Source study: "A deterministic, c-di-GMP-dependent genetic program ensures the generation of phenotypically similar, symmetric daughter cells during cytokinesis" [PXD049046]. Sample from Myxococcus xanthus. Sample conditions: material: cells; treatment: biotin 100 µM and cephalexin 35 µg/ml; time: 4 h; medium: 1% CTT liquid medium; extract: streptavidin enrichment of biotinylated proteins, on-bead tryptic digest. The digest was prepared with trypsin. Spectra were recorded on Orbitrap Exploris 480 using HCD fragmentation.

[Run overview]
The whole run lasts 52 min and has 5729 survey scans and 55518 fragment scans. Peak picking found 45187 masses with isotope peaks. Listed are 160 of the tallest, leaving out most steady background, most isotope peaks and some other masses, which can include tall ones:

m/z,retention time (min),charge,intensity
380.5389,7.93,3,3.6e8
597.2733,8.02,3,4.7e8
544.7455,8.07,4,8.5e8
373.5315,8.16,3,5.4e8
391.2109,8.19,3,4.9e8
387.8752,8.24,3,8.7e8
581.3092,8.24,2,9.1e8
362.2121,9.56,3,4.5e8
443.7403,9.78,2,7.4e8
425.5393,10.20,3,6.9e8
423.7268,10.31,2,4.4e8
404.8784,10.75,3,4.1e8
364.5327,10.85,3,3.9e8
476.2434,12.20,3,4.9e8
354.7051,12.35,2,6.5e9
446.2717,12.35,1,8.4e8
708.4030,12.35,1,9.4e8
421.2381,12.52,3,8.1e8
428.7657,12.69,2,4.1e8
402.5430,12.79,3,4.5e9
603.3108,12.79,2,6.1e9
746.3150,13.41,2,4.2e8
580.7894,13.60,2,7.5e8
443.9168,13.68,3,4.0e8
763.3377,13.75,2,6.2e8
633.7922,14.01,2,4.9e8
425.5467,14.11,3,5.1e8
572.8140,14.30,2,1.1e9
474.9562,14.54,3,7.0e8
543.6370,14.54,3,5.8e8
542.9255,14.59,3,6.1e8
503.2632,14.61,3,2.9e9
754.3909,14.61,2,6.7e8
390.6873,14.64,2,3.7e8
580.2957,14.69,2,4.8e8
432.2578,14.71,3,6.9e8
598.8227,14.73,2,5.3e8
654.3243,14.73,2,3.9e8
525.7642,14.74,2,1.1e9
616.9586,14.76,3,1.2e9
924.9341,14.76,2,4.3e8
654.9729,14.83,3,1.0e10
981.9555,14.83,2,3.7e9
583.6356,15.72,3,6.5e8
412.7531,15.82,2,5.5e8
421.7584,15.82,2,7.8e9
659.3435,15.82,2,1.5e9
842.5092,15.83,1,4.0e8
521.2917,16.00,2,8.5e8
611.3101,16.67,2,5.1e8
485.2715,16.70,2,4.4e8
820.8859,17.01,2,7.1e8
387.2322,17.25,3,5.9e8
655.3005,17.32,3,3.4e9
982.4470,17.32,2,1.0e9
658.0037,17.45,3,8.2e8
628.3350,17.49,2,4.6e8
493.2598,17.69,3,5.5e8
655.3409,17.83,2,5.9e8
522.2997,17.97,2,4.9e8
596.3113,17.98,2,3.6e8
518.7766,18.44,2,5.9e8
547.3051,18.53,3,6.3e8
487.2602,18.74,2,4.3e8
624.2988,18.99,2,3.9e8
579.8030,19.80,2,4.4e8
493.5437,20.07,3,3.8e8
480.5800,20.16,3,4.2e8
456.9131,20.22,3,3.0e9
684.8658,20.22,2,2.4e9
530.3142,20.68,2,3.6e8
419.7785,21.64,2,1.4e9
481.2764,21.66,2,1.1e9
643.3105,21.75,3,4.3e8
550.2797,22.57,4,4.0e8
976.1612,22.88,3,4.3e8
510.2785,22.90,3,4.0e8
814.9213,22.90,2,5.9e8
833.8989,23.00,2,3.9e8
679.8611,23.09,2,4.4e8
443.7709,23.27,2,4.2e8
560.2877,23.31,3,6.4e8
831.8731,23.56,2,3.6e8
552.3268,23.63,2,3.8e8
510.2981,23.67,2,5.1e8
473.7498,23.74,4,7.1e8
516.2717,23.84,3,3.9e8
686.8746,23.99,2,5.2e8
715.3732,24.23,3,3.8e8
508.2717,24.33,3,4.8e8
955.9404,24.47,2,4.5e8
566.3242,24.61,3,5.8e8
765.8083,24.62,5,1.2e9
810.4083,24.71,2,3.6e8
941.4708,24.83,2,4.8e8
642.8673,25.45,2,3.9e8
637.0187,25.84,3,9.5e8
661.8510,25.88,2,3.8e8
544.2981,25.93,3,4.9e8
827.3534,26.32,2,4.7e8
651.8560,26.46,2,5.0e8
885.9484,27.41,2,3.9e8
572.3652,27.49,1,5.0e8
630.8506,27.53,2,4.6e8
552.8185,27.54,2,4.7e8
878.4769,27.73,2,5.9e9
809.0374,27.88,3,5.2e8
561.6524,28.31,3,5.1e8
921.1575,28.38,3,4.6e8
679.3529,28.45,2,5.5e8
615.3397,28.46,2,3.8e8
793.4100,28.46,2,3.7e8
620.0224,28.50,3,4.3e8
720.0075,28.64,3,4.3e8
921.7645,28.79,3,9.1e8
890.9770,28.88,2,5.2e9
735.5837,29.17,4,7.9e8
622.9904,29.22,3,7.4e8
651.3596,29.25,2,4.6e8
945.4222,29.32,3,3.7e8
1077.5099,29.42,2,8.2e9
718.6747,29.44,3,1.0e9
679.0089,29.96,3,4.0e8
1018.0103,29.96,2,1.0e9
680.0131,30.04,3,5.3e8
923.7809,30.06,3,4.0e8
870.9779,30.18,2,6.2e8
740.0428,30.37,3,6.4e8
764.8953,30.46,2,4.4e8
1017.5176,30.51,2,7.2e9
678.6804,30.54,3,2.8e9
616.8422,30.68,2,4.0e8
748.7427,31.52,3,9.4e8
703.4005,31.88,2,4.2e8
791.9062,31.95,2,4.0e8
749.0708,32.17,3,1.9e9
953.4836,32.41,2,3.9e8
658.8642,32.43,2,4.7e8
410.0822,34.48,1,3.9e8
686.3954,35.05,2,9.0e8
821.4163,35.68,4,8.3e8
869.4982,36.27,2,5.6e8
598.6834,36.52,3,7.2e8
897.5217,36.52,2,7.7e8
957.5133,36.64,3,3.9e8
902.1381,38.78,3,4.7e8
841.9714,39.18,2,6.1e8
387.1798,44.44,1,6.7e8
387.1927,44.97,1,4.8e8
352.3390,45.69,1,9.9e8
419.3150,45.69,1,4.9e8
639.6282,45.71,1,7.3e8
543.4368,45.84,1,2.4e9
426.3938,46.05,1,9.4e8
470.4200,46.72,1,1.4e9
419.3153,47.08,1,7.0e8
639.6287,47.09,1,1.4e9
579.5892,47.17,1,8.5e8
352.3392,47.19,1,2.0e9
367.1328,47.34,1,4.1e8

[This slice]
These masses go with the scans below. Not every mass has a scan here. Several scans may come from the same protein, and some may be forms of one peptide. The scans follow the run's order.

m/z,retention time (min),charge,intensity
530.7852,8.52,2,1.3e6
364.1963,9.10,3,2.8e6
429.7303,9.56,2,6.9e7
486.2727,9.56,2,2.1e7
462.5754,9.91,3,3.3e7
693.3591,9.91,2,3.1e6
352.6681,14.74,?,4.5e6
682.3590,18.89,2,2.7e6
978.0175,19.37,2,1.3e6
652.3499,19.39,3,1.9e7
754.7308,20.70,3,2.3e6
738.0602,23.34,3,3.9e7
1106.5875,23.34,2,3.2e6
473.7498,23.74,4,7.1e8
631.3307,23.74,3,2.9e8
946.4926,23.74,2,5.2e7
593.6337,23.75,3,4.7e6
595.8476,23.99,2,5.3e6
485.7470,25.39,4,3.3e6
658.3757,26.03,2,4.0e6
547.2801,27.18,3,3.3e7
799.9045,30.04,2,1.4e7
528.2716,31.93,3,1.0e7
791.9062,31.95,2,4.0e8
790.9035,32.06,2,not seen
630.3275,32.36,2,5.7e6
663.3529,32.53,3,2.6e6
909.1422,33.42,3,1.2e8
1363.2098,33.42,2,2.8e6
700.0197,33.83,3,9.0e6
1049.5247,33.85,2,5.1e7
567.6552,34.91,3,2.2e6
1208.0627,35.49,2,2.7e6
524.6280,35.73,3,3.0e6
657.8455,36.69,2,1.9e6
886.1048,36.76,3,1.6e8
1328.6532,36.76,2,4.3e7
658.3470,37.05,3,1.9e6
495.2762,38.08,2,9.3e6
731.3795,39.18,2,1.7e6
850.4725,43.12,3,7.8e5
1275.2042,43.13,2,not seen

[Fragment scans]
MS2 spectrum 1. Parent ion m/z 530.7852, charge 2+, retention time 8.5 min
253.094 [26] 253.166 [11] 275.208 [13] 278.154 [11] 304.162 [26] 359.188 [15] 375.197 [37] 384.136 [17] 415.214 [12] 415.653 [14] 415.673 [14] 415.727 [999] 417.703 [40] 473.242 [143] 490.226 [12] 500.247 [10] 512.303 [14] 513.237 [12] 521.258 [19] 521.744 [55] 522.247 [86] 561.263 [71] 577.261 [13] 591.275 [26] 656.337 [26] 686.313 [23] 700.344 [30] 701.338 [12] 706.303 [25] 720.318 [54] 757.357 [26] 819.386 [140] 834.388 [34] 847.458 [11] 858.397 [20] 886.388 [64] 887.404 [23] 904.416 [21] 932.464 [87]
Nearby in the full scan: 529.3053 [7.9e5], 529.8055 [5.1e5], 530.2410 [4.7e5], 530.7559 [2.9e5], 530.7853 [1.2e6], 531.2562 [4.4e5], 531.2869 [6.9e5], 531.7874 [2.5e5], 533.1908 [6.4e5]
Ions assigned:
  304.16 y2 +ER
  490.23 y4 +GE
  591.28 y5 +T
  720.32 y6 +E
  819.39 y7 +V
  932.46 y8 +L
Best hit: KLVETGEER [secure, 99%]

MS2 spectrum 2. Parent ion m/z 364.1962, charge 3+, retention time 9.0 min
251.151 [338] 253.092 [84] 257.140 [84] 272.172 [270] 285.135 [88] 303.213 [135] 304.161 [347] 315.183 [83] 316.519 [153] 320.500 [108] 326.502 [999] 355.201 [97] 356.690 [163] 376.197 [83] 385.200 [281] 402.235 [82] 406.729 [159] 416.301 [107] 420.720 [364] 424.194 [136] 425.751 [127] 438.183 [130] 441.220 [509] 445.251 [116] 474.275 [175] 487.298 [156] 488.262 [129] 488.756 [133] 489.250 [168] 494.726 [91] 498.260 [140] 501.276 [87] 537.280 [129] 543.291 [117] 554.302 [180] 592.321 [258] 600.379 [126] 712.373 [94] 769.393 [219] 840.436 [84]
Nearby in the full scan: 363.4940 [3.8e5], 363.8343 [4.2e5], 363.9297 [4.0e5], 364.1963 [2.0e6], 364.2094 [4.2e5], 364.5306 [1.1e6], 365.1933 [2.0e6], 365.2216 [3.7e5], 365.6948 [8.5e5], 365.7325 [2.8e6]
Ions assigned:
  304.16 y2 +ER
  441.22 y3 +H
  554.30 y4 +L
  712.37 y6 +GT
  356.69 y6(2+)
  769.39 y7 +G
  385.20 y7(2+)
  840.44 y8 +A
  420.72 y8(2+)
  489.25 y9(2+) +H
  326.50 y9(3+)
  251.15 b2 +IH
  537.28 b6
  424.19 y3-NH3
  376.20 y7-H2O(2+)
Best hit: IHAGGTLHER [secure, 99%]

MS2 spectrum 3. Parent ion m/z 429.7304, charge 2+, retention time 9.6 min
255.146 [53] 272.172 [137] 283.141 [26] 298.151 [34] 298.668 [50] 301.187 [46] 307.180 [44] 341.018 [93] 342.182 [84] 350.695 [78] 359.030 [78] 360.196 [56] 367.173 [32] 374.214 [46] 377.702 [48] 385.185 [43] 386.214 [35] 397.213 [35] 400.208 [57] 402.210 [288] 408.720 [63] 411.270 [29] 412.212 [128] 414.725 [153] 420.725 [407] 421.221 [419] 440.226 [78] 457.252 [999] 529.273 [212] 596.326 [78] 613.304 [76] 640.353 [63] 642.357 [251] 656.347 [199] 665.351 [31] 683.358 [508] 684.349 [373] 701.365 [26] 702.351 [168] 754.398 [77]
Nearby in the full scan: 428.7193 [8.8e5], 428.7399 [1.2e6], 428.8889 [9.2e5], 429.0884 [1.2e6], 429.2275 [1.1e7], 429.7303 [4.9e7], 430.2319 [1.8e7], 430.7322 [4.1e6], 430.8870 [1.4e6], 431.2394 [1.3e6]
Ions assigned:
  360.20 y4
  457.25 y5 +P
  307.18 y6(2+) +R
  350.70 y7(2+) +S
  386.21 y8(2+) +A
  402.21 b4
  613.30 b7 +PGG
  684.35 b8 +A
  440.23 y5-NH3
  596.33 y6-NH3
  298.67 y6-NH3(2+)
  683.36 y7-NH3
  342.18 y7-NH3(2+)
  754.40 y8-NH3
  377.70 y8-NH3(2+)
  385.19 b4-NH3
  298.15 b7-H2O(2+)
  374.21 a4
  656.35 a8
  420.73 precursor-H2O(2+)
  421.22 precursor-NH3(2+)
  283.14 internal PGGA
Best hit: SASRPGGAR [secure, 99%]

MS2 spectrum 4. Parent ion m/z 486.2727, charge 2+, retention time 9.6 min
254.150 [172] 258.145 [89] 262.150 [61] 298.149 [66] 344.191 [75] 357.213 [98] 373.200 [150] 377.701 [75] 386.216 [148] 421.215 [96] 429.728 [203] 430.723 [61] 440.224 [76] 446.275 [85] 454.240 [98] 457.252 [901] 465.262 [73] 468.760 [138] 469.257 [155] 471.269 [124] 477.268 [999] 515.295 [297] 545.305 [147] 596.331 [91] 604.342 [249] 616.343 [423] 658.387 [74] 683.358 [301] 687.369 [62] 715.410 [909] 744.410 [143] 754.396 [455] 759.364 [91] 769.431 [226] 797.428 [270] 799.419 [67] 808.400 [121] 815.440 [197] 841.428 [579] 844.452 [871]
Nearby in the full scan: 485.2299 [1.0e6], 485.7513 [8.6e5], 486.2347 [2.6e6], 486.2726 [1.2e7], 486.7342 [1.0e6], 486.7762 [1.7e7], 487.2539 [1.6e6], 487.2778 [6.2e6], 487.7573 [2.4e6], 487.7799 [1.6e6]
Against scan 3, this peptide measures about 113.08 Da heavier. The two peak together, so the shorter may have broken off the longer in the ion source. Shared peaks include scan 3's y5 and y8(2+). Shifted by that mass: scan 3's b4 to 515.30 (b5 here), b8 to 797.43 (b9 here).
Ions assigned:
  457.25 y5
  386.22 y8(2+) +ASR
  429.73 y9(2+) +S
  515.30 b5
  797.43 b9
  440.22 y5-NH3
  596.33 y6-NH3
  683.36 y7-NH3
  754.40 y8-NH3
  377.70 y8-NH3(2+)
  841.43 y9-NH3
  421.22 y9-NH3(2+)
  254.15 b3-H2O
  769.43 a9
  477.27 precursor-H2O(2+)
Best hit: LSASRPGGAR [probable, 90%]

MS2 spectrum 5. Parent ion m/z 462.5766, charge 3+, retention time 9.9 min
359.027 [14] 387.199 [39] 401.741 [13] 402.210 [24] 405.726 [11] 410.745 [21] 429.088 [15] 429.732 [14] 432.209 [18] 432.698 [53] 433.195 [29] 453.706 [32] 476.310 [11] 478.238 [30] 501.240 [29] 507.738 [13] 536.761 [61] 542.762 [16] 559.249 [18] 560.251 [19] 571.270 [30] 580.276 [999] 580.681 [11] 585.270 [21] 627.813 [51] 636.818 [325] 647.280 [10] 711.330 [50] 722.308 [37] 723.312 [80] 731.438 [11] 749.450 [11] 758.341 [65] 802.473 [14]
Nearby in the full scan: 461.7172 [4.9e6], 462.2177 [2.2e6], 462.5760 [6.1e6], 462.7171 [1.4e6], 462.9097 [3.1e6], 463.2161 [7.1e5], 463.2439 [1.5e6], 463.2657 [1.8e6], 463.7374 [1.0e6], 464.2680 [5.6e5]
Ions assigned:
  758.34 y8
  501.24 y10(2+) +SR
  536.76 y11(2+) +A
  580.28 y12(2+) +S
  636.82 y13(2+) +L
  571.27 y12-H2O(2+)
  627.81 y13-H2O(2+)
  402.21 internal SASR
Best hit: ILSASRPGGARDEG [probable, 90%]

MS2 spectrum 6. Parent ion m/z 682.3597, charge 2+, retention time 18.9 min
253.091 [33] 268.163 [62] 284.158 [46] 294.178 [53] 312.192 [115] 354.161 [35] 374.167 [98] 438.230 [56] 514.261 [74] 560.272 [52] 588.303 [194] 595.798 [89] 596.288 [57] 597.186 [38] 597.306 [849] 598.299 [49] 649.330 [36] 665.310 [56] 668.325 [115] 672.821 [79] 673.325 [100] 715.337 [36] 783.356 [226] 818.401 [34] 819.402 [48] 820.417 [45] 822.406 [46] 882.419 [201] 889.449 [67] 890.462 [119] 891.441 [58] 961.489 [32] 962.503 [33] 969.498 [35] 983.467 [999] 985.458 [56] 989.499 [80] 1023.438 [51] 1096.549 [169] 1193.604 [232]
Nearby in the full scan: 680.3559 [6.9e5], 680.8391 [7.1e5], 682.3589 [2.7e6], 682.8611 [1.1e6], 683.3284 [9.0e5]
Ions assigned:
  438.23 y4
  668.33 y6 +TE
  783.36 y7 +D
  882.42 y8 +V
  983.47 y9 +T
  1096.55 y10 +I
  1193.60 y11 +P
  597.31 y11(2+)
  268.16 b3 +AVP
  588.30 y11-H2O(2+)
  294.18 internal PIT-H2O
  312.19 internal PIT
Best hit: AVPITVDTEGYAK [secure, 99%]

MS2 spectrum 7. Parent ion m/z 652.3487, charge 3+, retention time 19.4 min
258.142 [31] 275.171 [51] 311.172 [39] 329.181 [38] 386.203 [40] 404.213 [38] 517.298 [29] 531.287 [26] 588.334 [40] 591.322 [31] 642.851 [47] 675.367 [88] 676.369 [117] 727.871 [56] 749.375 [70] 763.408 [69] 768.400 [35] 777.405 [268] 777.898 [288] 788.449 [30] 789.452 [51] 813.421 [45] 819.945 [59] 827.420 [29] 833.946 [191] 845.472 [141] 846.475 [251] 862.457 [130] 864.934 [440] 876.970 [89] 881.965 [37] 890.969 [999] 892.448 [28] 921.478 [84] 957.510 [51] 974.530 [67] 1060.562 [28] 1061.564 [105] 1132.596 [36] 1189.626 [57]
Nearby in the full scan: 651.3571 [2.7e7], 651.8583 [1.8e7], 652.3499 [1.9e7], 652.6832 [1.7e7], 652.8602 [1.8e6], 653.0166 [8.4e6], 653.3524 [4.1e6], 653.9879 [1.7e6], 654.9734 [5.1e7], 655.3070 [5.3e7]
Ions assigned:
  588.33 y7
  864.93 y19(2+)
  921.48 y20(2+) +L
  591.32 b12(2+)
  727.87 b15(2+) +EGS
  777.41 b16(2+) +V
  833.95 b17(2+) +L
  862.46 b18(2+) +G
  890.97 b19(2+) +G
  768.40 b16-H2O(2+)
  881.97 b19-H2O(2+)
Best hit: ILSASRPGGARDEGSVLGGVG [probable, 90%]

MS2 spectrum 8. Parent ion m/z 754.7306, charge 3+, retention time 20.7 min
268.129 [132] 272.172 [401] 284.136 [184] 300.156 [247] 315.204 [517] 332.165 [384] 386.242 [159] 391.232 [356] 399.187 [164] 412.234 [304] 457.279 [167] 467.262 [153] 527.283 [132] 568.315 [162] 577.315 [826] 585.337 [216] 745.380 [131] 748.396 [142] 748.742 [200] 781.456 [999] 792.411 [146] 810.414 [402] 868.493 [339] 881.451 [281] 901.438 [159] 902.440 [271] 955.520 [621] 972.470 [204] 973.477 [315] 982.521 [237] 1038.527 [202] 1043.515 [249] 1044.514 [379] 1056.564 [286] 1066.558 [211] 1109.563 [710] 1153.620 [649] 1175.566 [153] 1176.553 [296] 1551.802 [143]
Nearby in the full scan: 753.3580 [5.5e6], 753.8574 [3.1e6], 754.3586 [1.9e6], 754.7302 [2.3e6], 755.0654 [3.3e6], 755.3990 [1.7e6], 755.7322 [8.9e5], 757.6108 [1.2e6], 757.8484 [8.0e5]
Ions assigned: no ion series assigned
Best hit: no reliable match
A peptide near this m/z would explain some peaks: SMLMAADSNAIEPR/2 at m/z 753.36, with y2 272.17, b3 332.17, y5 585.34, y8 901.44, y9 972.47, y10 1043.52

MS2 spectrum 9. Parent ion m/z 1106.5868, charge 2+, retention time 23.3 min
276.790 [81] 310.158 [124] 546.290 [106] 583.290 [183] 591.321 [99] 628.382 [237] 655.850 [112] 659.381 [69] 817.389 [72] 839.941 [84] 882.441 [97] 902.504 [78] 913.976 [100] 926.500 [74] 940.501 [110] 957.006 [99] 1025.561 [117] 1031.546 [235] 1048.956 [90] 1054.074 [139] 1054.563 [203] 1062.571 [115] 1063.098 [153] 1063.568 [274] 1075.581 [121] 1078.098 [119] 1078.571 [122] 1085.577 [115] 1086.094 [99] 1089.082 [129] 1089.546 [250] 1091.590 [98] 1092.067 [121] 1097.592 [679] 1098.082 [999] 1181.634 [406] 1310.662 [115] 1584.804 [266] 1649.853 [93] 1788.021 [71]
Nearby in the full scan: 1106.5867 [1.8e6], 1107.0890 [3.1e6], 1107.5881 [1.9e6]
Ions assigned:
  546.29 y7
  659.38 y8 +L
  902.50 y11 +GSV
  1031.55 y12 +E
  1584.80 y18
  628.38 b6
  1181.63 b12
  591.32 b12(2+)
  1310.66 b13 +E
  655.85 b13(2+)
  940.50 b20(2+)
  1025.56 b22(2+) +GL
  1054.07 b23(2+) +G
  1649.85 b17-NH3
  882.44 b19-NH3(2+)
  1097.59 precursor-H2O(2+)
  1098.08 precursor-NH3(2+)
Best hit: ILSASRPGGARDEGSVLGGVGLGS [probable, 90%]

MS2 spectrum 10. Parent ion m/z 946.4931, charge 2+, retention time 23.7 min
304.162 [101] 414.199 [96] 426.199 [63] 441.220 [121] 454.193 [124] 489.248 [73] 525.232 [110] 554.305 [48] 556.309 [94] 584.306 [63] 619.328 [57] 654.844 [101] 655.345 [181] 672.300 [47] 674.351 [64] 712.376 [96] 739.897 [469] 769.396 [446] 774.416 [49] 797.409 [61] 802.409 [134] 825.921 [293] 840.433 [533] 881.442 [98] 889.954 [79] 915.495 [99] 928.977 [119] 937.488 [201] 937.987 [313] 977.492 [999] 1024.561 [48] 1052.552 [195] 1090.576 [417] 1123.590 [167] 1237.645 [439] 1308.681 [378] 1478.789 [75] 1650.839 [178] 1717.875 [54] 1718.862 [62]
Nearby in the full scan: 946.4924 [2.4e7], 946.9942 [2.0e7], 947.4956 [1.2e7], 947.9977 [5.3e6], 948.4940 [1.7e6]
Compared with scan 2, the neutral mass is about 801.40 Da heavier. Shared peaks include scan 2's y2, y3, y4, y6, y7, y8 and y9(2+). Shifted by that mass: that scan's b2 to 1052.55 (b10 here).
Ions assigned:
  304.16 y2 +ER
  441.22 y3 +H
  554.31 y4 +L
  712.38 y6 +GT
  769.40 y7 +G
  840.43 y8 +A
  977.49 y9 +H
  489.25 y9(2+)
  1090.58 y10 +I
  1308.68 y12 +AF
  654.84 y12(2+)
  1478.79 y14 +GL
  739.90 y14(2+)
  797.41 y15(2+) +D
  1650.84 y16 +G
  825.92 y16(2+)
  889.95 y17(2+) +Q
  414.20 b4
  584.31 b6 +GL
  655.35 b7 +A
  802.41 b8 +F
  915.50 b9 +I
  1052.55 b10 +H
  1123.59 b11 +A
  1717.88 b17
  881.44 y17-NH3(2+)
  454.19 b5-NH3
  556.31 a6
  774.42 a8
  1024.56 a10
  937.49 precursor-H2O(2+)
  937.99 precursor-NH3(2+)
Best hit: LQGDGLAFIHAGGTLHER [secure, 99%]

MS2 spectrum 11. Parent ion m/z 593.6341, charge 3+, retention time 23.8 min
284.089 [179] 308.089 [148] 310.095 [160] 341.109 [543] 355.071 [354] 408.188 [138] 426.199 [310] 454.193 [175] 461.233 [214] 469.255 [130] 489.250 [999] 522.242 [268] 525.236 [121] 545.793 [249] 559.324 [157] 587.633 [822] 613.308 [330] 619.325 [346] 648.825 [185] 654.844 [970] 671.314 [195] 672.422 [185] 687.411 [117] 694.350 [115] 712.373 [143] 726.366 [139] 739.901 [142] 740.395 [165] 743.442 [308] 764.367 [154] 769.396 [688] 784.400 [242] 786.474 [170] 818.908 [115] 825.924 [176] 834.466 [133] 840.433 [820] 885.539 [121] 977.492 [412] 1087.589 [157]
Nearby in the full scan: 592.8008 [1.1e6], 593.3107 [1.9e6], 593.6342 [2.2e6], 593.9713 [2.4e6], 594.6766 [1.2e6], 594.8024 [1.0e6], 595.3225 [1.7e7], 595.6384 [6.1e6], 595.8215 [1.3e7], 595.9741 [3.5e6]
Against scan 10, this peptide measures about 113.09 Da lighter. The two peak together, so the shorter may have broken off the longer in the ion source. The peaks in common include scan 10's y6, y7, y8, y9, y9(2+), y12(2+), y14(2+) and y16(2+).
Ions assigned:
  712.37 y6
  769.40 y7 +G
  840.43 y8 +A
  977.49 y9 +H
  489.25 y9(2+)
  545.79 y10(2+) +I
  619.33 y11(2+) +F
  654.84 y12(2+) +A
  739.90 y14(2+) +GL
  825.92 y16(2+) +GD
  613.31 b13(2+)
  284.09 b3-NH3
  341.11 b4-NH3
  454.19 b5-NH3
  525.24 b6-NH3
  671.31 b7-H2O
  784.40 b8-H2O
  461.23 b9-H2O(2+)
  587.63 precursor-H2O(3+)
  469.26 internal AFIH
Best hit: QGDGLAFIHAGGTLHER [secure, 99%]

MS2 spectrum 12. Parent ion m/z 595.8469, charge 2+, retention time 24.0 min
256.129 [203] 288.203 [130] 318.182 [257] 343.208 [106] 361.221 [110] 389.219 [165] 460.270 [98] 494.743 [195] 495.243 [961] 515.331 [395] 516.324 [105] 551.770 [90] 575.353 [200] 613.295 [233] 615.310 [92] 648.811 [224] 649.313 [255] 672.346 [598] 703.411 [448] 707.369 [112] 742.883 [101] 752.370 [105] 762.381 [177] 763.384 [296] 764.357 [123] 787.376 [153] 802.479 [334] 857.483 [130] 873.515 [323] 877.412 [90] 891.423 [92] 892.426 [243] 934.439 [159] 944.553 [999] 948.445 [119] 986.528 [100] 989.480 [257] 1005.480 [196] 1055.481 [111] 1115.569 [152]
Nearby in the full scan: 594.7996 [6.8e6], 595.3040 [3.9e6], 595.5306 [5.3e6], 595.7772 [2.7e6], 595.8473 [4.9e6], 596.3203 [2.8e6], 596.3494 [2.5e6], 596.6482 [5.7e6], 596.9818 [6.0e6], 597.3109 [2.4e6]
Ions assigned:
  361.22 y3 +VSR
  575.35 y5 +TL
  703.41 y6 +Q
  802.48 y7 +V
  873.52 y8 +A
  944.55 y9 +A
  318.18 b3 +FVA
  389.22 b4 +A
  343.21 y3-H2O
Best hit: FVAAVQTLVSR [secure, 99%]

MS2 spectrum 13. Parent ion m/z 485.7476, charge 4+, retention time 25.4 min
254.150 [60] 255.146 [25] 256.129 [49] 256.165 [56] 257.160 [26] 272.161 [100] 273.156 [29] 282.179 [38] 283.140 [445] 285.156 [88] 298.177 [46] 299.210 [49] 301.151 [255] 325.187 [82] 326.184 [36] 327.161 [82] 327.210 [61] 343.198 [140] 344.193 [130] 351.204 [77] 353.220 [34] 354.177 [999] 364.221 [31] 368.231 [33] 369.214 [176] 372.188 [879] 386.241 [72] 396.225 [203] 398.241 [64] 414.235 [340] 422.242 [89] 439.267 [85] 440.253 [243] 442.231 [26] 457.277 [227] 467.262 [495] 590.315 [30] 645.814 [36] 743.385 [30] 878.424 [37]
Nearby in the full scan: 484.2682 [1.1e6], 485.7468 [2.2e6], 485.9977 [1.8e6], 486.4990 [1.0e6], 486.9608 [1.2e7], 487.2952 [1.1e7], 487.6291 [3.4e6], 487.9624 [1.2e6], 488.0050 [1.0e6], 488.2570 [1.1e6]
Ions assigned:
  878.42 y7
  256.17 b3 +ALA
  645.81 y11-NH3(2+)
  743.39 b7-H2O
Best hit: ALATEFQTSLAEAHHWK [uncertain, 60%]

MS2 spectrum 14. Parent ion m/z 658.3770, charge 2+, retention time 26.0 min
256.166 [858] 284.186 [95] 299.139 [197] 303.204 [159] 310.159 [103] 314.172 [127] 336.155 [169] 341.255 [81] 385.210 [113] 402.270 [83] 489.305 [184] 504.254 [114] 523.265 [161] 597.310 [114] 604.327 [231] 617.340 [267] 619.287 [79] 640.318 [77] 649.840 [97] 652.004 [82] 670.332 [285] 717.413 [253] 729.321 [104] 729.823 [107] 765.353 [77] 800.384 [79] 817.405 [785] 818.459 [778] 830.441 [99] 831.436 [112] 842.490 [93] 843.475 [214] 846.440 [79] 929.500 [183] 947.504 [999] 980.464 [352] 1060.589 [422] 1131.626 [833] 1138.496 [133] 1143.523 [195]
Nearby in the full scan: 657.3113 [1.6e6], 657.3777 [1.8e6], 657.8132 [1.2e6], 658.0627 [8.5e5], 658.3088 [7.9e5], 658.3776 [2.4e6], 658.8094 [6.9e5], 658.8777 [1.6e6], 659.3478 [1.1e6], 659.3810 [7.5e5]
Ions assigned:
  303.20 y3 +GVK
  402.27 y4 +V
  489.31 y5 +S
  604.33 y6 +D
  717.41 y7 +L
  818.46 y8 +T
  947.50 y9 +E
  1060.59 y10 +L
  1131.63 y11 +A
  256.17 b3 +AIA
  929.50 y9-H2O
  314.17 internal ALE
Best hit: AIALETLDSVGVK [secure, 99%]

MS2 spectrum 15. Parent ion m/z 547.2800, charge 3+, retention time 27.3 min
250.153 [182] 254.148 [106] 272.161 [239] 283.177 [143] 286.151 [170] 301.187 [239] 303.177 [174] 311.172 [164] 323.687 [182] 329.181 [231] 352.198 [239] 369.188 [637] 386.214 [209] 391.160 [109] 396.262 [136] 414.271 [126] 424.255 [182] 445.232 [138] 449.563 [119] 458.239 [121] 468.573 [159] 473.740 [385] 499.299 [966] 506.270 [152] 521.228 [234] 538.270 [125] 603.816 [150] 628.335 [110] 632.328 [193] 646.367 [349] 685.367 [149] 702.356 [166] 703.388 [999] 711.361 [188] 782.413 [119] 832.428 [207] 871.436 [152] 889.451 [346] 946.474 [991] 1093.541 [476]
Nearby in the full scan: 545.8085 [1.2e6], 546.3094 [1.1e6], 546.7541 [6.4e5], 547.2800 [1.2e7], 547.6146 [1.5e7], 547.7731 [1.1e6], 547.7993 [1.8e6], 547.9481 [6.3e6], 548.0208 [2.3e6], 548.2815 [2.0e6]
Ions assigned:
  303.18 y2 +QR
  272.16 b3 +LGT
  329.18 b4 +G
  646.37 b7 +LFG
  703.39 b8 +G
  832.43 b9 +E
  889.45 b10 +G
  286.15 y2-NH3
  254.15 b3-H2O
  311.17 b4-H2O
  424.26 b5-H2O
  628.34 b7-H2O
  685.37 b8-H2O
  871.44 b10-H2O
  301.19 a4
Best hit: LGTGLFGGEGFIM(cam)QR [uncertain, 45%]; else LGTGLFGGE(cam)GFIMQR [outside chance, 10%]
Localization is not certain.

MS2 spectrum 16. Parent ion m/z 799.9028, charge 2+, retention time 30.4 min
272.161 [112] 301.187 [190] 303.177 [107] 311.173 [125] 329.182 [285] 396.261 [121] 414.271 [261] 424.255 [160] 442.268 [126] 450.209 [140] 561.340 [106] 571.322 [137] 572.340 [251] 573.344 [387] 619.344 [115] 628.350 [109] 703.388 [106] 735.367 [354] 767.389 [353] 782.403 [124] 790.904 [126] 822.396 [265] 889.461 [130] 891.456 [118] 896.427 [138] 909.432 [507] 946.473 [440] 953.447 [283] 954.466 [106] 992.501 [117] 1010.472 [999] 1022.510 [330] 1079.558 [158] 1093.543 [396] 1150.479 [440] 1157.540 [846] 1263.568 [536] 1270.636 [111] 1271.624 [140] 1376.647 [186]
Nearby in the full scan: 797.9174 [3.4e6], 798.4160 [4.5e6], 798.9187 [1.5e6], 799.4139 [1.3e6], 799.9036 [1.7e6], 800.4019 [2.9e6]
Ions assigned:
  303.18 y2 +QR
  450.21 y3 +M(ox)
  767.39 y6 +GFI
  896.43 y7 +E
  953.45 y8 +G
  1010.47 y9 +G
  1157.54 y10 +F
  1270.64 y11 +L
  272.16 b3 +LGT
  329.18 b4 +G
  442.27 b5 +L
  703.39 b8 +FGG
  946.47 y9-CH4SO
  1093.54 y10-CH4SO
  311.17 b4-H2O
  424.26 b5-H2O
  571.32 b6-H2O
  628.35 b7-H2O
  301.19 a4
  414.27 a5
  790.90 precursor-H2O(2+)
Best hit: LGTGLFGGEGFIM(ox)QR [secure, 99%]

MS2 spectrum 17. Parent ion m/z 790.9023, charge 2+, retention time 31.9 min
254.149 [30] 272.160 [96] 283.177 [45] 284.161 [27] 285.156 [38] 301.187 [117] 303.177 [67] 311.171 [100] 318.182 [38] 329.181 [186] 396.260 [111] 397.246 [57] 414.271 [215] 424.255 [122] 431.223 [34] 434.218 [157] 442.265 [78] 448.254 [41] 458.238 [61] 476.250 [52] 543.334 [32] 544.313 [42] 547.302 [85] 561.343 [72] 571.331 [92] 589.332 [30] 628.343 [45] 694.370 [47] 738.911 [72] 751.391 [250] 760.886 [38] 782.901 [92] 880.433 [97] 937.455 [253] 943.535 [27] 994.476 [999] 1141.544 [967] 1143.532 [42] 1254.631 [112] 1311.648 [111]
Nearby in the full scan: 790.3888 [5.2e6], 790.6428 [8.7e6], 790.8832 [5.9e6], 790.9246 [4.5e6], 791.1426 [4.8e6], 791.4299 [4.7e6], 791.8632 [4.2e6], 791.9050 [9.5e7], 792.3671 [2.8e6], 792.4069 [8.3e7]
Ions assigned: no ion series assigned
Best hit: unassigned

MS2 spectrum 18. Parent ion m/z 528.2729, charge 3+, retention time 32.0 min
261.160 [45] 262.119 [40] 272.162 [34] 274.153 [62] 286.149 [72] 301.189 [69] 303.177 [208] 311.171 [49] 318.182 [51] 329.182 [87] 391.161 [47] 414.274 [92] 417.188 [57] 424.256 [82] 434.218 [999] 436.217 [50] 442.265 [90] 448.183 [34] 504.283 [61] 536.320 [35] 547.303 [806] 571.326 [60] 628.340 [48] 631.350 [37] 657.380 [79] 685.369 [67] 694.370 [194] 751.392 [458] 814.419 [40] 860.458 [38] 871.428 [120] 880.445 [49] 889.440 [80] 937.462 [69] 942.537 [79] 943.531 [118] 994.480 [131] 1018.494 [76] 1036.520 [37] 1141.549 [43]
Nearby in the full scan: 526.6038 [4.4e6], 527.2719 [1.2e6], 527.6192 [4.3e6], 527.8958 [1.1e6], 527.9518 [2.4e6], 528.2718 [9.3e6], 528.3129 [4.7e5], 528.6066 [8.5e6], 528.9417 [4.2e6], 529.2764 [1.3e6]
Relative to scan 16, the neutral mass is about 15.99 Da lighter. Recurring here: scan 16's b3, b4, b5 and y2. Moved by the same mass: that scan's y3 to 434.22, y6 to 751.39, y7 to 880.45, y8 to 937.46, y9 to 994.48.
Ions assigned:
  303.18 y2 +QR
  434.22 y3 +M
  547.30 y4 +I
  274.15 y4(2+)
  694.37 y5 +F
  751.39 y6 +G
  880.45 y7 +E
  937.46 y8 +G
  994.48 y9 +G
  1141.55 y10 +F
  272.16 b3 +LGT
  329.18 b4 +G
  442.27 b5 +L
  889.44 b10
  1036.52 b11 +F
  286.15 y2-NH3
  417.19 y3-NH3
  311.17 b4-H2O
  424.26 b5-H2O
  571.33 b6-H2O
  628.34 b7-H2O
  685.37 b8-H2O
  814.42 b9-H2O
  871.43 b10-H2O
  1018.49 b11-H2O
  301.19 a4
  414.27 a5
  261.16 internal LF
  262.12 internal FGG
  318.18 internal GLF
  391.16 internal FGGE
Best hit: LGTGLFGGEGFIMQR [secure, 99%]

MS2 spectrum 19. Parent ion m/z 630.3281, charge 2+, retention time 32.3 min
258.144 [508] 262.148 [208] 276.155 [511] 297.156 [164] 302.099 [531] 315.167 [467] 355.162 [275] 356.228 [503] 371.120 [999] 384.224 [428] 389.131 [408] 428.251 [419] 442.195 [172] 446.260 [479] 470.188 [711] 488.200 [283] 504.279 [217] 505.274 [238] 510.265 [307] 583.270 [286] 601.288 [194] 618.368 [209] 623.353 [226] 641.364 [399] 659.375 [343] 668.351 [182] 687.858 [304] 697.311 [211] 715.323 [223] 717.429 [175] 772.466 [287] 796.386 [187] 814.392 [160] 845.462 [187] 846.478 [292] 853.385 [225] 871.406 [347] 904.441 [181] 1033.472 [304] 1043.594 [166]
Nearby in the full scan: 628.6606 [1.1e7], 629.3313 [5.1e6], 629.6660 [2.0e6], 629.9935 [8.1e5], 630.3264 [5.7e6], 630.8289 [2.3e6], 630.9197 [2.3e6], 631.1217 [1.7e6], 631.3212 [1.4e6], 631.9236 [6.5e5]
Ions assigned:
  276.16 y3 +GSL
  446.26 y5 +GL
  659.38 y8 +GGV
  772.47 y9 +L
  302.10 b3 +DEG
  389.13 b4 +S
  488.20 b5 +V
  601.29 b6 +L
  715.32 b8 +GG
  814.39 b9 +V
  871.41 b10 +G
  258.14 y3-H2O
  428.25 y5-H2O
  641.36 y8-H2O
  371.12 b4-H2O
  470.19 b5-H2O
  583.27 b6-H2O
  697.31 b8-H2O
  796.39 b9-H2O
  315.17 internal GLGS
Best hit: DEGSVLGGVGLGSL [secure, 99%]

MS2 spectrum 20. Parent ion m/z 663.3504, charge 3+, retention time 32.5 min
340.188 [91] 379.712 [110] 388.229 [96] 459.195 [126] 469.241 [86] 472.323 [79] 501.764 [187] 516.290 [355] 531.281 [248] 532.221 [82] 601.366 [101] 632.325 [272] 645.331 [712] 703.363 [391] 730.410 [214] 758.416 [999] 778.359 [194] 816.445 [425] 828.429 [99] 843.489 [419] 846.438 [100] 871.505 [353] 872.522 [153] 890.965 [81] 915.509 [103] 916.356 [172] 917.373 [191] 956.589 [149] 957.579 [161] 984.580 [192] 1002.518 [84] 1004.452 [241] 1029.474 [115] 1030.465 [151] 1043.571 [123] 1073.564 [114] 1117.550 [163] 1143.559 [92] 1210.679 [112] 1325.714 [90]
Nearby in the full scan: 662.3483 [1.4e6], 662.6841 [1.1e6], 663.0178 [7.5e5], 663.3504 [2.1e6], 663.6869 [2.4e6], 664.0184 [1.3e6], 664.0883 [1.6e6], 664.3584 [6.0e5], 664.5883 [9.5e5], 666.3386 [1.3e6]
Ions assigned:
  1002.52 y9
  501.76 y9(2+)
  1073.56 y10 +A
  828.43 b16(2+)
Best hit: LFHEAFAVAVSGELPSWK [uncertain, 60%]
Looks chimeric with: LQDQLFTVGAVLATPEGTK/3 at m/z 663.36, with y5 531.28, y6 632.33, y7 703.36, y8 816.45, b7 846.44, y9 915.51, y11 1043.57

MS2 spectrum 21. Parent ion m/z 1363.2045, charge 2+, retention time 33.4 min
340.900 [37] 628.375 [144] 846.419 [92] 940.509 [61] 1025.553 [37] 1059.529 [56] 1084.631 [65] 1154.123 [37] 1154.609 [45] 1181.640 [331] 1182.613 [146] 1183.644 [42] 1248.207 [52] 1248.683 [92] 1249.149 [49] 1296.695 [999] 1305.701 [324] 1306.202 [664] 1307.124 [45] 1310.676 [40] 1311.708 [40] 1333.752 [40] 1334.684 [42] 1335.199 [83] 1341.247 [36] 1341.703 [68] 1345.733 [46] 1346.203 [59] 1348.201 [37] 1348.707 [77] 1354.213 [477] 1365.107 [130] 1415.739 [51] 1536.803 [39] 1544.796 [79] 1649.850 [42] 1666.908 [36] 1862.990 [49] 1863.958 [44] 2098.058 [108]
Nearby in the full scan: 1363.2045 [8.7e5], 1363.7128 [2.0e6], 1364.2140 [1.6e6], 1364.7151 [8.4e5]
Compared with scan 9, the neutral mass is about 513.24 Da heavier. Shared peaks include that scan's b6, b12, b13, b20(2+) and b22(2+). Moved by the same mass: that scan's y7 to 1059.53 (y12 here), y11 to 1415.74 (y16 here), y12 to 1544.80 (y17 here), y18 to 2098.06 (y23 here).
Ions assigned:
  846.42 y9
  1059.53 y12 +GGV
  1415.74 y16
  1544.80 y17 +E
  2098.06 y23
  628.38 b6
  1181.64 b12
  1310.68 b13 +E
  1666.91 b17
  940.51 b20(2+) +GGV
  1025.55 b22(2+) +GL
  1154.12 b25(2+) +GSL
  1296.70 b28(2+) +LGD
  1154.61 y13-H2O
  1536.80 b16-NH3
  1649.85 b17-NH3
  1862.99 b20-NH3
  1354.21 precursor-H2O(2+)
Best hit: ILSASRPGGARDEGSVLGGVGLGSLLGDD [probable, 90%]

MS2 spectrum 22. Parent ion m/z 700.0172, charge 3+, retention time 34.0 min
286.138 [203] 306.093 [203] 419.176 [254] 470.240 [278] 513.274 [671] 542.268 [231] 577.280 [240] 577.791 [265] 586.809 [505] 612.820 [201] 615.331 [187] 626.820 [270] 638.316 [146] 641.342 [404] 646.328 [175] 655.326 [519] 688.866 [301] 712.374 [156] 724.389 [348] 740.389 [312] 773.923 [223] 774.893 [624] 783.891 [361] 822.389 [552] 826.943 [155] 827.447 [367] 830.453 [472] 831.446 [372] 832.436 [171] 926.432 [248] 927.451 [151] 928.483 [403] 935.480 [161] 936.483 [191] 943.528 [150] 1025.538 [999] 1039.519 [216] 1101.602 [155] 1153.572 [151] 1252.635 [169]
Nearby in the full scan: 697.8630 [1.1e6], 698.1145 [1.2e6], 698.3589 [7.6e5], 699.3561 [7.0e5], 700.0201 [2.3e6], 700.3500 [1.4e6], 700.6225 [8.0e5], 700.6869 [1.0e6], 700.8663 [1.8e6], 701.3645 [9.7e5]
Ions assigned:
  306.09 y3 +GDD
  419.18 y4 +L
  926.43 b10
  1039.52 b11 +L
  1153.57 b13 +GG
  577.28 b13(2+)
  1252.64 b14 +V
  626.82 b14(2+)
  655.33 b15(2+) +G
  740.39 b17(2+) +LG
  783.89 b18(2+) +S
  935.48 y20-NH3(2+)
  646.33 b15-H2O(2+)
  774.89 b18-H2O(2+)
  831.45 b19-H2O(2+)
  286.14 internal LGD
Best hit: PGGARDEGSVLGGVGLGSLLGDD [probable, 90%]

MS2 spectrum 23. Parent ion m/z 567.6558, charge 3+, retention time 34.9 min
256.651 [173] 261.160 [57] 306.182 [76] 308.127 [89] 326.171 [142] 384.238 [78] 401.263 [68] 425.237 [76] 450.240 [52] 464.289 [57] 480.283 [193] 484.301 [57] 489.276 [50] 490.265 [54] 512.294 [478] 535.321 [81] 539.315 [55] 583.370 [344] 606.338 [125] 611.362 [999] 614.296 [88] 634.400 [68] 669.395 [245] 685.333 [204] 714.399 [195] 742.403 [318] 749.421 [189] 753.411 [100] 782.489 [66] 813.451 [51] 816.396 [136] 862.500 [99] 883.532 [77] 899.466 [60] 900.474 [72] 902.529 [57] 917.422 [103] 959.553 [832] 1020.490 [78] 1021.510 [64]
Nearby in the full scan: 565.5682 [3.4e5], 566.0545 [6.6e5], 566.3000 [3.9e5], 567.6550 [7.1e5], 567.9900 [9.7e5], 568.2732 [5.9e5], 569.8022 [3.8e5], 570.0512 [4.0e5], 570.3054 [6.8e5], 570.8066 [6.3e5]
Ions assigned:
  464.29 y4
  535.32 y5 +A
  634.40 y6 +V
  749.42 y7 +D
  862.50 y8 +L
  959.55 y9 +P
  480.28 y9(2+)
  384.24 b4
  512.29 b5 +Q
  256.65 b5(2+)
  611.36 b6 +V
  306.18 b6(2+)
  742.40 b7 +M
  484.30 a5
  583.37 a6
  326.17 internal PLD
  425.24 internal PLDV
Best hit: RGGLQVMPLDVAAFVK [secure, 99%]

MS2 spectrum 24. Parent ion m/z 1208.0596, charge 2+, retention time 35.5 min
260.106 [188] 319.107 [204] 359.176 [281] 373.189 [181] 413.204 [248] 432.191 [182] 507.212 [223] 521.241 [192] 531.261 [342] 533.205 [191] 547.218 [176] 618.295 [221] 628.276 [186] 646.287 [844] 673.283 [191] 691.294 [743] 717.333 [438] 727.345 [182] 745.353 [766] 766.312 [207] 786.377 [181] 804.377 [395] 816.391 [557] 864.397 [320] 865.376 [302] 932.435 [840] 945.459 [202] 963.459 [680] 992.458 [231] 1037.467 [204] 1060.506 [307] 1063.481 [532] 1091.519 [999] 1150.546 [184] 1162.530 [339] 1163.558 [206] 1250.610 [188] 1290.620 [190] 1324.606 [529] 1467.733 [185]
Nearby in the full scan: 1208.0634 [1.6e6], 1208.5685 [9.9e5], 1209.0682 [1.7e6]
Ions assigned:
  521.24 y5
  1324.61 y12
  533.21 b5
  646.29 b6 +I
  745.35 b7 +V
  816.39 b8 +A
  963.46 b9 +F
  1091.52 b10 +Q
  628.28 b6-H2O
  727.35 b7-H2O
  945.46 b9-H2O
  618.30 a6
  319.11 internal TGC(cam)
  359.18 internal QMV
  373.19 internal C(cam)IV
  413.20 internal PTVD
  432.19 internal TGC(cam)I
  507.21 internal DYDI
  691.29 internal PTVDYD
Best hit: VDTGC(cam)IVAFQPTVDYDIQMVSG [probable, 90%]

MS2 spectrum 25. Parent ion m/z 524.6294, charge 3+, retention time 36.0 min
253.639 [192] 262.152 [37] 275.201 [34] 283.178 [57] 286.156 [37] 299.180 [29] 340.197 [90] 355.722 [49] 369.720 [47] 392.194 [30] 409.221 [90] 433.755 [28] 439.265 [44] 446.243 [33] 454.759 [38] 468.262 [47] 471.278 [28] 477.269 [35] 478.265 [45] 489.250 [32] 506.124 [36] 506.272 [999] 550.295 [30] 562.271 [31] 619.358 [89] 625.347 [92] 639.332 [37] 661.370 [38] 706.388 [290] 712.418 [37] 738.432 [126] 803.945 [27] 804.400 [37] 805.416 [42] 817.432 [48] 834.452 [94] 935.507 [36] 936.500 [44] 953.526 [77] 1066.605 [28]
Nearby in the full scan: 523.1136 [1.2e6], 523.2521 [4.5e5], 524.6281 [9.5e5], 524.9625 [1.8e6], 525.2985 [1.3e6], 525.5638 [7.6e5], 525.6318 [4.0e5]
Ions assigned:
  262.15 y2 +SR
  409.22 y3 +F
  506.27 y4 +P
  253.64 y4(2+)
  619.36 y5 +L
  706.39 y6 +S
  834.45 y7 +Q
  340.20 b4
  439.27 b5 +V
  625.35 b6 +W
  738.43 b7 +L
  369.72 b7(2+)
  433.76 b8(2+) +Q
  953.53 b9 +S
  477.27 b9(2+)
  1066.61 b10 +L
  392.19 y3-NH3
  489.25 y4-NH3
  817.43 y7-NH3
  935.51 b9-H2O
  936.50 b9-NH3
  468.26 b9-H2O(2+)
  283.18 internal PGK
  286.16 internal VW
Best hit: GPGKVWLQSLPFSR [secure, 99%]

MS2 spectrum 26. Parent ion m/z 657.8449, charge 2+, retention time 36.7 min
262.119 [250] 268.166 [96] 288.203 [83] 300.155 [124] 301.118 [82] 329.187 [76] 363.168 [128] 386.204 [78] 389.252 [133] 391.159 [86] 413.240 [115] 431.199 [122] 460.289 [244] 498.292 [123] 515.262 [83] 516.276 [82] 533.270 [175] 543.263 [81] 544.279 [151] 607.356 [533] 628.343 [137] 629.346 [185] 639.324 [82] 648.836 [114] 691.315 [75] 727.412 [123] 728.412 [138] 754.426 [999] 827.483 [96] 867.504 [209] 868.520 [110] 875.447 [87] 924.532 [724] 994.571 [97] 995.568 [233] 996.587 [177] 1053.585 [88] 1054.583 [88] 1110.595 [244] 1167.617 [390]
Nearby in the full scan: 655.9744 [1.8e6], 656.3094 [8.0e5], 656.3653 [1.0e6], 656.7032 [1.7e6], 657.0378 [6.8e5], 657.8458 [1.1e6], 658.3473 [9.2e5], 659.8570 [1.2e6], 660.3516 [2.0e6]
Ions assigned:
  288.20 y2 +LR
  389.25 y3 +T
  460.29 y4 +A
  607.36 y5 +F
  754.43 y6 +F
  867.50 y7 +L
  924.53 y8 +G
  1110.60 y10 +GE
  1167.62 y11 +G
  262.12 b3 +FGG
  391.16 b4 +E
  363.17 a4
  648.84 precursor-H2O(2+)
  300.16 internal EGL
Best hit: FGGEGLFFATLR [secure, 99%]

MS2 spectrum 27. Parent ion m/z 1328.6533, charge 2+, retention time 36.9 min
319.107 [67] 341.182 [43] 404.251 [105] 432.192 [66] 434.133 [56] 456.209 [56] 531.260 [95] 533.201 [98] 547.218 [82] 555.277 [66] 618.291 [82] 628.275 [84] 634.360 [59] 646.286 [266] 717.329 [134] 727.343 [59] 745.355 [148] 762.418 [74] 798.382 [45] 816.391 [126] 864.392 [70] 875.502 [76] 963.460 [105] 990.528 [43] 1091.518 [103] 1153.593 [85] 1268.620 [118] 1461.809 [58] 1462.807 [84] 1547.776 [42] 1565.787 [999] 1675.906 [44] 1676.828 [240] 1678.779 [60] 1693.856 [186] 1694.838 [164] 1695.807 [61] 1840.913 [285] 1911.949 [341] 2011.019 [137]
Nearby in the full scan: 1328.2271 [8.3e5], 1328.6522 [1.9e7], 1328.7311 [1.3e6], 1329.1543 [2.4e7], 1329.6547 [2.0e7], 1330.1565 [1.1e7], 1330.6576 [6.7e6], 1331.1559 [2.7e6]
Relative to scan 24, this peptide measures about 241.19 Da heavier. Shared peaks include scan 24's b5, b6, b7, b8, b9 and b10. Shifted by that mass: scan 24's y5 to 762.42 (y7 here), y12 to 1565.79 (y14 here).
Ions assigned:
  404.25 y4
  634.36 y6 +MV
  762.42 y7 +Q
  875.50 y8 +I
  990.53 y9 +D
  1153.59 y10 +Y
  1268.62 y11 +D
  1565.79 y14 +PTV
  1693.86 y15 +Q
  1840.91 y16 +F
  1911.95 y17 +A
  2011.02 y18 +V
  533.20 b5
  646.29 b6 +I
  745.36 b7 +V
  816.39 b8 +A
  963.46 b9 +F
  1091.52 b10 +Q
  1547.78 y14-H2O
  1676.83 y15-NH3
  628.28 b6-H2O
  727.34 b7-H2O
  798.38 b8-H2O
  618.29 a6
  319.11 internal TGC(cam)
  432.19 internal TGC(cam)I
  434.13 internal DTGC(cam)
Best hit: VDTGC(cam)IVAFQPTVDYDIQMVSGIK [secure, 99%]

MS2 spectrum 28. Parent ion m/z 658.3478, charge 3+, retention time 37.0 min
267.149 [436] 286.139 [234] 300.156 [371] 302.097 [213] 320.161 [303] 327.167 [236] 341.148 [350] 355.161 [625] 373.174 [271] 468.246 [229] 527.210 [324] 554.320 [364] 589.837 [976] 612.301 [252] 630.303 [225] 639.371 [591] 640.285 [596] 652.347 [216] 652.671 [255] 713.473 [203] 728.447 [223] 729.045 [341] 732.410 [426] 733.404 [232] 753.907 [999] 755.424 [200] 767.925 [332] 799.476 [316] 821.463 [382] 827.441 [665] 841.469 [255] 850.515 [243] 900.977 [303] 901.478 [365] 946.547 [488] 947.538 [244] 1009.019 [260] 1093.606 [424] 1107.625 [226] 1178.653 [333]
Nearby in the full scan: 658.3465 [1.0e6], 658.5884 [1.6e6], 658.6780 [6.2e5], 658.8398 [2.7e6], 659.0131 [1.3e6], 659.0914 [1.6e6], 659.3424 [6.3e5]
Ions assigned:
  728.45 y7
  799.48 y8 +A
  946.55 y9 +F
  1093.61 y10 +F
  753.91 y15(2+)
  827.44 y16(2+) +F
  900.98 y17(2+) +F
  320.16 b3 +TAF
  652.35 precursor-H2O(3+)
  652.67 precursor-NH3(3+)
  300.16 internal EGL
  901.48 y17(2+) isotope
Best hit: TAFFGGEGLFFATLRGPGK [probable, 90%]

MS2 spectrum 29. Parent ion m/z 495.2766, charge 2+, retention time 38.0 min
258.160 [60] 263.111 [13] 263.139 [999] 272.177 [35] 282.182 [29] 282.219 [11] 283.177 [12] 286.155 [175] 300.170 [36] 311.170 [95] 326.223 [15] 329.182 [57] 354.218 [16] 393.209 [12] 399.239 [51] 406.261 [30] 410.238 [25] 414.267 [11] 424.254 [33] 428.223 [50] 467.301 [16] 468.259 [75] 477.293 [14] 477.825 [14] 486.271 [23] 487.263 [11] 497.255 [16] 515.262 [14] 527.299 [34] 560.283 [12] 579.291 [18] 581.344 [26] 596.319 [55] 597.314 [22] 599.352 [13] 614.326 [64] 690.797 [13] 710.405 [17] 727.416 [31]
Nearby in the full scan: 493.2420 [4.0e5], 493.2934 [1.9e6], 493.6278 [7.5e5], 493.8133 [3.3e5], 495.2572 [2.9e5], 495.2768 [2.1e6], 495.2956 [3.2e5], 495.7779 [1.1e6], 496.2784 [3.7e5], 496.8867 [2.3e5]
Ions assigned:
  263.14 y2 +PF
  286.16 b2 +VW
  399.24 b3 +L
  527.30 b4 +Q
  614.33 b5 +S
  727.42 b6 +L
  596.32 b5-H2O
  258.16 a2
  486.27 precursor-H2O(2+)
  272.18 internal WL-CO
  300.17 internal WL
  311.17 internal LQS-H2O
  329.18 internal LQS
  515.26 internal WLQS
Best hit: VWLQSLPF [probable, 95%]

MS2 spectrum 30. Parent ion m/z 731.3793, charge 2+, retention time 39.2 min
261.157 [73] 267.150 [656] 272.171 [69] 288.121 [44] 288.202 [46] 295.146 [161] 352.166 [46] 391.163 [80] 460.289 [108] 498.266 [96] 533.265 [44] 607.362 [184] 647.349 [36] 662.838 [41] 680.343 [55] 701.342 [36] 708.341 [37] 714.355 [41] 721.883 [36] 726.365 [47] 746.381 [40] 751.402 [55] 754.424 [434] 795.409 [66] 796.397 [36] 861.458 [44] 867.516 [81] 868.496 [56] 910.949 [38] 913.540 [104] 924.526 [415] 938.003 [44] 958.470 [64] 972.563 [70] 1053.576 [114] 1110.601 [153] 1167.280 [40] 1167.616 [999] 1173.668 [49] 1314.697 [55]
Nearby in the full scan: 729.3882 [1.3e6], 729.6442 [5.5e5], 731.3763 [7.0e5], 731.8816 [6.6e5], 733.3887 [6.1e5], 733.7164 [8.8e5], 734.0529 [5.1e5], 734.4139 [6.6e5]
Relative to scan 26, this peptide measures about 147.07 Da heavier. Shared peaks include scan 26's y2, y4, y5, y6, y7, y8, y10 and y11.
Ions assigned:
  288.20 y2 +LR
  460.29 y4 +AT
  607.36 y5 +F
  754.42 y6 +F
  867.52 y7 +L
  924.53 y8 +G
  1053.58 y9 +E
  1110.60 y10 +G
  1167.62 y11 +G
  1314.70 y12 +F
  295.15 b2 +FF
  352.17 b3 +G
  708.34 b7
  267.15 a2
  680.34 a7
  391.16 internal FGGE
Best hit: FFGGEGLFFATLR [secure, 99%]

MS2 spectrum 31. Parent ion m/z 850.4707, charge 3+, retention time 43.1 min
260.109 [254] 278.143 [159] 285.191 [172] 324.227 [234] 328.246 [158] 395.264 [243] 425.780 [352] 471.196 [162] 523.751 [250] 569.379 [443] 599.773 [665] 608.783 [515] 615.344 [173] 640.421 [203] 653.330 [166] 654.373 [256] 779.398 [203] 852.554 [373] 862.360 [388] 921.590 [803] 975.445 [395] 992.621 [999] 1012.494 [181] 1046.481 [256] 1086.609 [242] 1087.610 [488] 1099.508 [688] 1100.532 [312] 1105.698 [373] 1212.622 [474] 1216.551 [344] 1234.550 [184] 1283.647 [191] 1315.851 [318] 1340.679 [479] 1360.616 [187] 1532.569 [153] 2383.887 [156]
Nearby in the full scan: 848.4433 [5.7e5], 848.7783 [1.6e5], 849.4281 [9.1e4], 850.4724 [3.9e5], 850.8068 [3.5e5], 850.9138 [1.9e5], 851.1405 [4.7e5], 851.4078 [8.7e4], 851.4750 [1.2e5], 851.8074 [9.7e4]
Ions assigned:
  569.38 y5
  285.19 y5(2+)
  640.42 y6 +A
  425.78 y8(2+) +PL
  921.59 y9 +A
  992.62 y10 +A
  1105.70 y11 +I
  1315.85 y13 +PL
  260.11 b2 +MQ
  862.36 b8
  975.45 b9 +I
  1046.48 b10 +A
  1234.55 b12 +TS
  1216.55 b12-H2O
  324.23 internal PLI
  395.26 internal PLIA
Best hit: MQSESLADIATSPLIAAPLAPLLAR [probable, 90%]

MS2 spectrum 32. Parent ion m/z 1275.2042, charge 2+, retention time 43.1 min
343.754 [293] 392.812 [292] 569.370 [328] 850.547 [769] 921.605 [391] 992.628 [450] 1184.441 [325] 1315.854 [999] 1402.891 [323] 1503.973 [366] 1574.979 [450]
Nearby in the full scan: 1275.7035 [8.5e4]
The same neutral mass as scan 31, in a different charge state and at about the same time. Shared peaks include that scan's y5, y9, y10 and y13.
Ions assigned:
  569.37 y5
  850.55 y8 +PLA
  921.61 y9 +A
  992.63 y10 +A
  1315.85 y13 +PLI
  1402.89 y14 +S
  1574.98 y16 +AT
Best hit: MQSESLADIATSPLIAAPLAPLLAR [probable, 90%]

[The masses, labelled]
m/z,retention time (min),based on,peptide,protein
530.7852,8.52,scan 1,KLVETGEER,Uncharacterized protein (A0A4Y6ASC8)
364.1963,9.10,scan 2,IHAGGTLHER,TIGR00266 family protein (Q1DF90)
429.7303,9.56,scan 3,SASRPGGAR,TIGR00266 family protein (Q1DF90)
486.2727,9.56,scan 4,LSASRPGGAR,TIGR00266 family protein (Q1DF90)
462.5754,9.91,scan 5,ILSASRPGGARDEG,TIGR00266 family protein (Q1DF90)
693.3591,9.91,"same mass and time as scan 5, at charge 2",ILSASRPGGARDEG,TIGR00266 family protein (Q1DF90)
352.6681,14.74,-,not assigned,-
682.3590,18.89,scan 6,AVPITVDTEGYAK,nicotinate phosphoribosyltransferase (Q1D0V9)
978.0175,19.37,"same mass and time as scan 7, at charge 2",ILSASRPGGARDEGSVLGGVG,TIGR00266 family protein (Q1DF90)
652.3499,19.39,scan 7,ILSASRPGGARDEGSVLGGVG,TIGR00266 family protein (Q1DF90)
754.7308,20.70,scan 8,not assigned,-
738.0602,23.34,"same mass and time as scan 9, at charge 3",ILSASRPGGARDEGSVLGGVGLGS,TIGR00266 family protein (Q1DF90)
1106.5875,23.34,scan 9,ILSASRPGGARDEGSVLGGVGLGS,TIGR00266 family protein (Q1DF90)
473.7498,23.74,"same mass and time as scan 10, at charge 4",LQGDGLAFIHAGGTLHER,TIGR00266 family protein (Q1DF90)
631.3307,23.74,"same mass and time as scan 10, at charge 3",LQGDGLAFIHAGGTLHER,TIGR00266 family protein (Q1DF90)
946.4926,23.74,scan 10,LQGDGLAFIHAGGTLHER,TIGR00266 family protein (Q1DF90)
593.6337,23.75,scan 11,QGDGLAFIHAGGTLHER,TIGR00266 family protein (Q1DF90)
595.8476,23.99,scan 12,FVAAVQTLVSR,Uncharacterized protein (A0A4Y6ASC8)
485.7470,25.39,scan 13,ALATEFQTSLAEAHHWK (uncertain),"pilM, if the peptide is right"
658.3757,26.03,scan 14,AIALETLDSVGVK,nicotinate phosphoribosyltransferase (Q1D0V9)
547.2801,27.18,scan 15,LGTGLFGGEGFIM(cam)QR (only a guess),"TIGR00266 family protein (Q1DF90), if the peptide is right"
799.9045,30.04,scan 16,LGTGLFGGEGFIM(ox)QR,TIGR00266 family protein (Q1DF90)
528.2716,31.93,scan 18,LGTGLFGGEGFIMQR,TIGR00266 family protein (Q1DF90)
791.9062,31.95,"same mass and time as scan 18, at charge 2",LGTGLFGGEGFIMQR,TIGR00266 family protein (Q1DF90)
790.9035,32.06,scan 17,not assigned,-
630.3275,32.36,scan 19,DEGSVLGGVGLGSL,TIGR00266 family protein (Q1DF90)
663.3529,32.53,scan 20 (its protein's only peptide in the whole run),LFHEAFAVAVSGELPSWK (uncertain),"Uncharacterized protein (A0AAE6FVC9), if the peptide is right (rests on one peptide)"
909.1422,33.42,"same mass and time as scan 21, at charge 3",ILSASRPGGARDEGSVLGGVGLGSLLGDD,TIGR00266 family protein (Q1DF90)
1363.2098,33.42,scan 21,ILSASRPGGARDEGSVLGGVGLGSLLGDD,TIGR00266 family protein (Q1DF90)
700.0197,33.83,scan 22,PGGARDEGSVLGGVGLGSLLGDD,TIGR00266 family protein (Q1DF90)
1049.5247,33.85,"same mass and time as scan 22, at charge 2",PGGARDEGSVLGGVGLGSLLGDD,TIGR00266 family protein (Q1DF90)
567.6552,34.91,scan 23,RGGLQVMPLDVAAFVK,nicotinate phosphoribosyltransferase (Q1D0V9)
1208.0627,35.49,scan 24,VDTGC(cam)IVAFQPTVDYDIQMVSG,TIGR00266 family protein (Q1DF90)
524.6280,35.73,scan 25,GPGKVWLQSLPFSR,TIGR00266 family protein (Q1DF90)
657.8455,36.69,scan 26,FGGEGLFFATLR,TIGR00266 family protein (Q1DF90)
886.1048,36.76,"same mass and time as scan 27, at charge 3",VDTGC(cam)IVAFQPTVDYDIQMVSGIK,TIGR00266 family protein (Q1DF90)
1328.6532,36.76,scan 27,VDTGC(cam)IVAFQPTVDYDIQMVSGIK,TIGR00266 family protein (Q1DF90)
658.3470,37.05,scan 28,TAFFGGEGLFFATLRGPGK,TIGR00266 family protein (Q1DF90)
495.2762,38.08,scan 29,VWLQSLPF,TIGR00266 family protein (Q1DF90)
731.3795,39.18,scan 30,FFGGEGLFFATLR,TIGR00266 family protein (Q1DF90)
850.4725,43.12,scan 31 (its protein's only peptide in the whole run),MQSESLADIATSPLIAAPLAPLLAR,DHHA1 domain-containing protein (Q1DAV3) (rests on one peptide)
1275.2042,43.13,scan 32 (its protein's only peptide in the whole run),MQSESLADIATSPLIAAPLAPLLAR,DHHA1 domain-containing protein (Q1DAV3) (rests on one peptide)

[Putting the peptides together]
- Scans 1 and 12: 2 peptides of Uncharacterized protein (BHS09_29085, A0A4Y6ASC8). These scans cover residues 10-18 and 32-42 of its 101 residues.
- Scans 2, 3, 4, 5, 7, 9, 10, 11, 16, 18, 19, 21, 22, 24, 25, 26, 27, 28, 29 and 30: 19 peptides of TIGR00266 family protein (MXAN_0412, Q1DF90). These scans cover residues 138-170, 180-232 and 237-265 of its 265 residues. Scan 15 may belong here too.
- Scans 6, 14 and 23: 3 peptides of nicotinate phosphoribosyltransferase (MXAN_5575, Q1D0V9). These scans cover residues 33-48 and 151-176 of its 481 residues.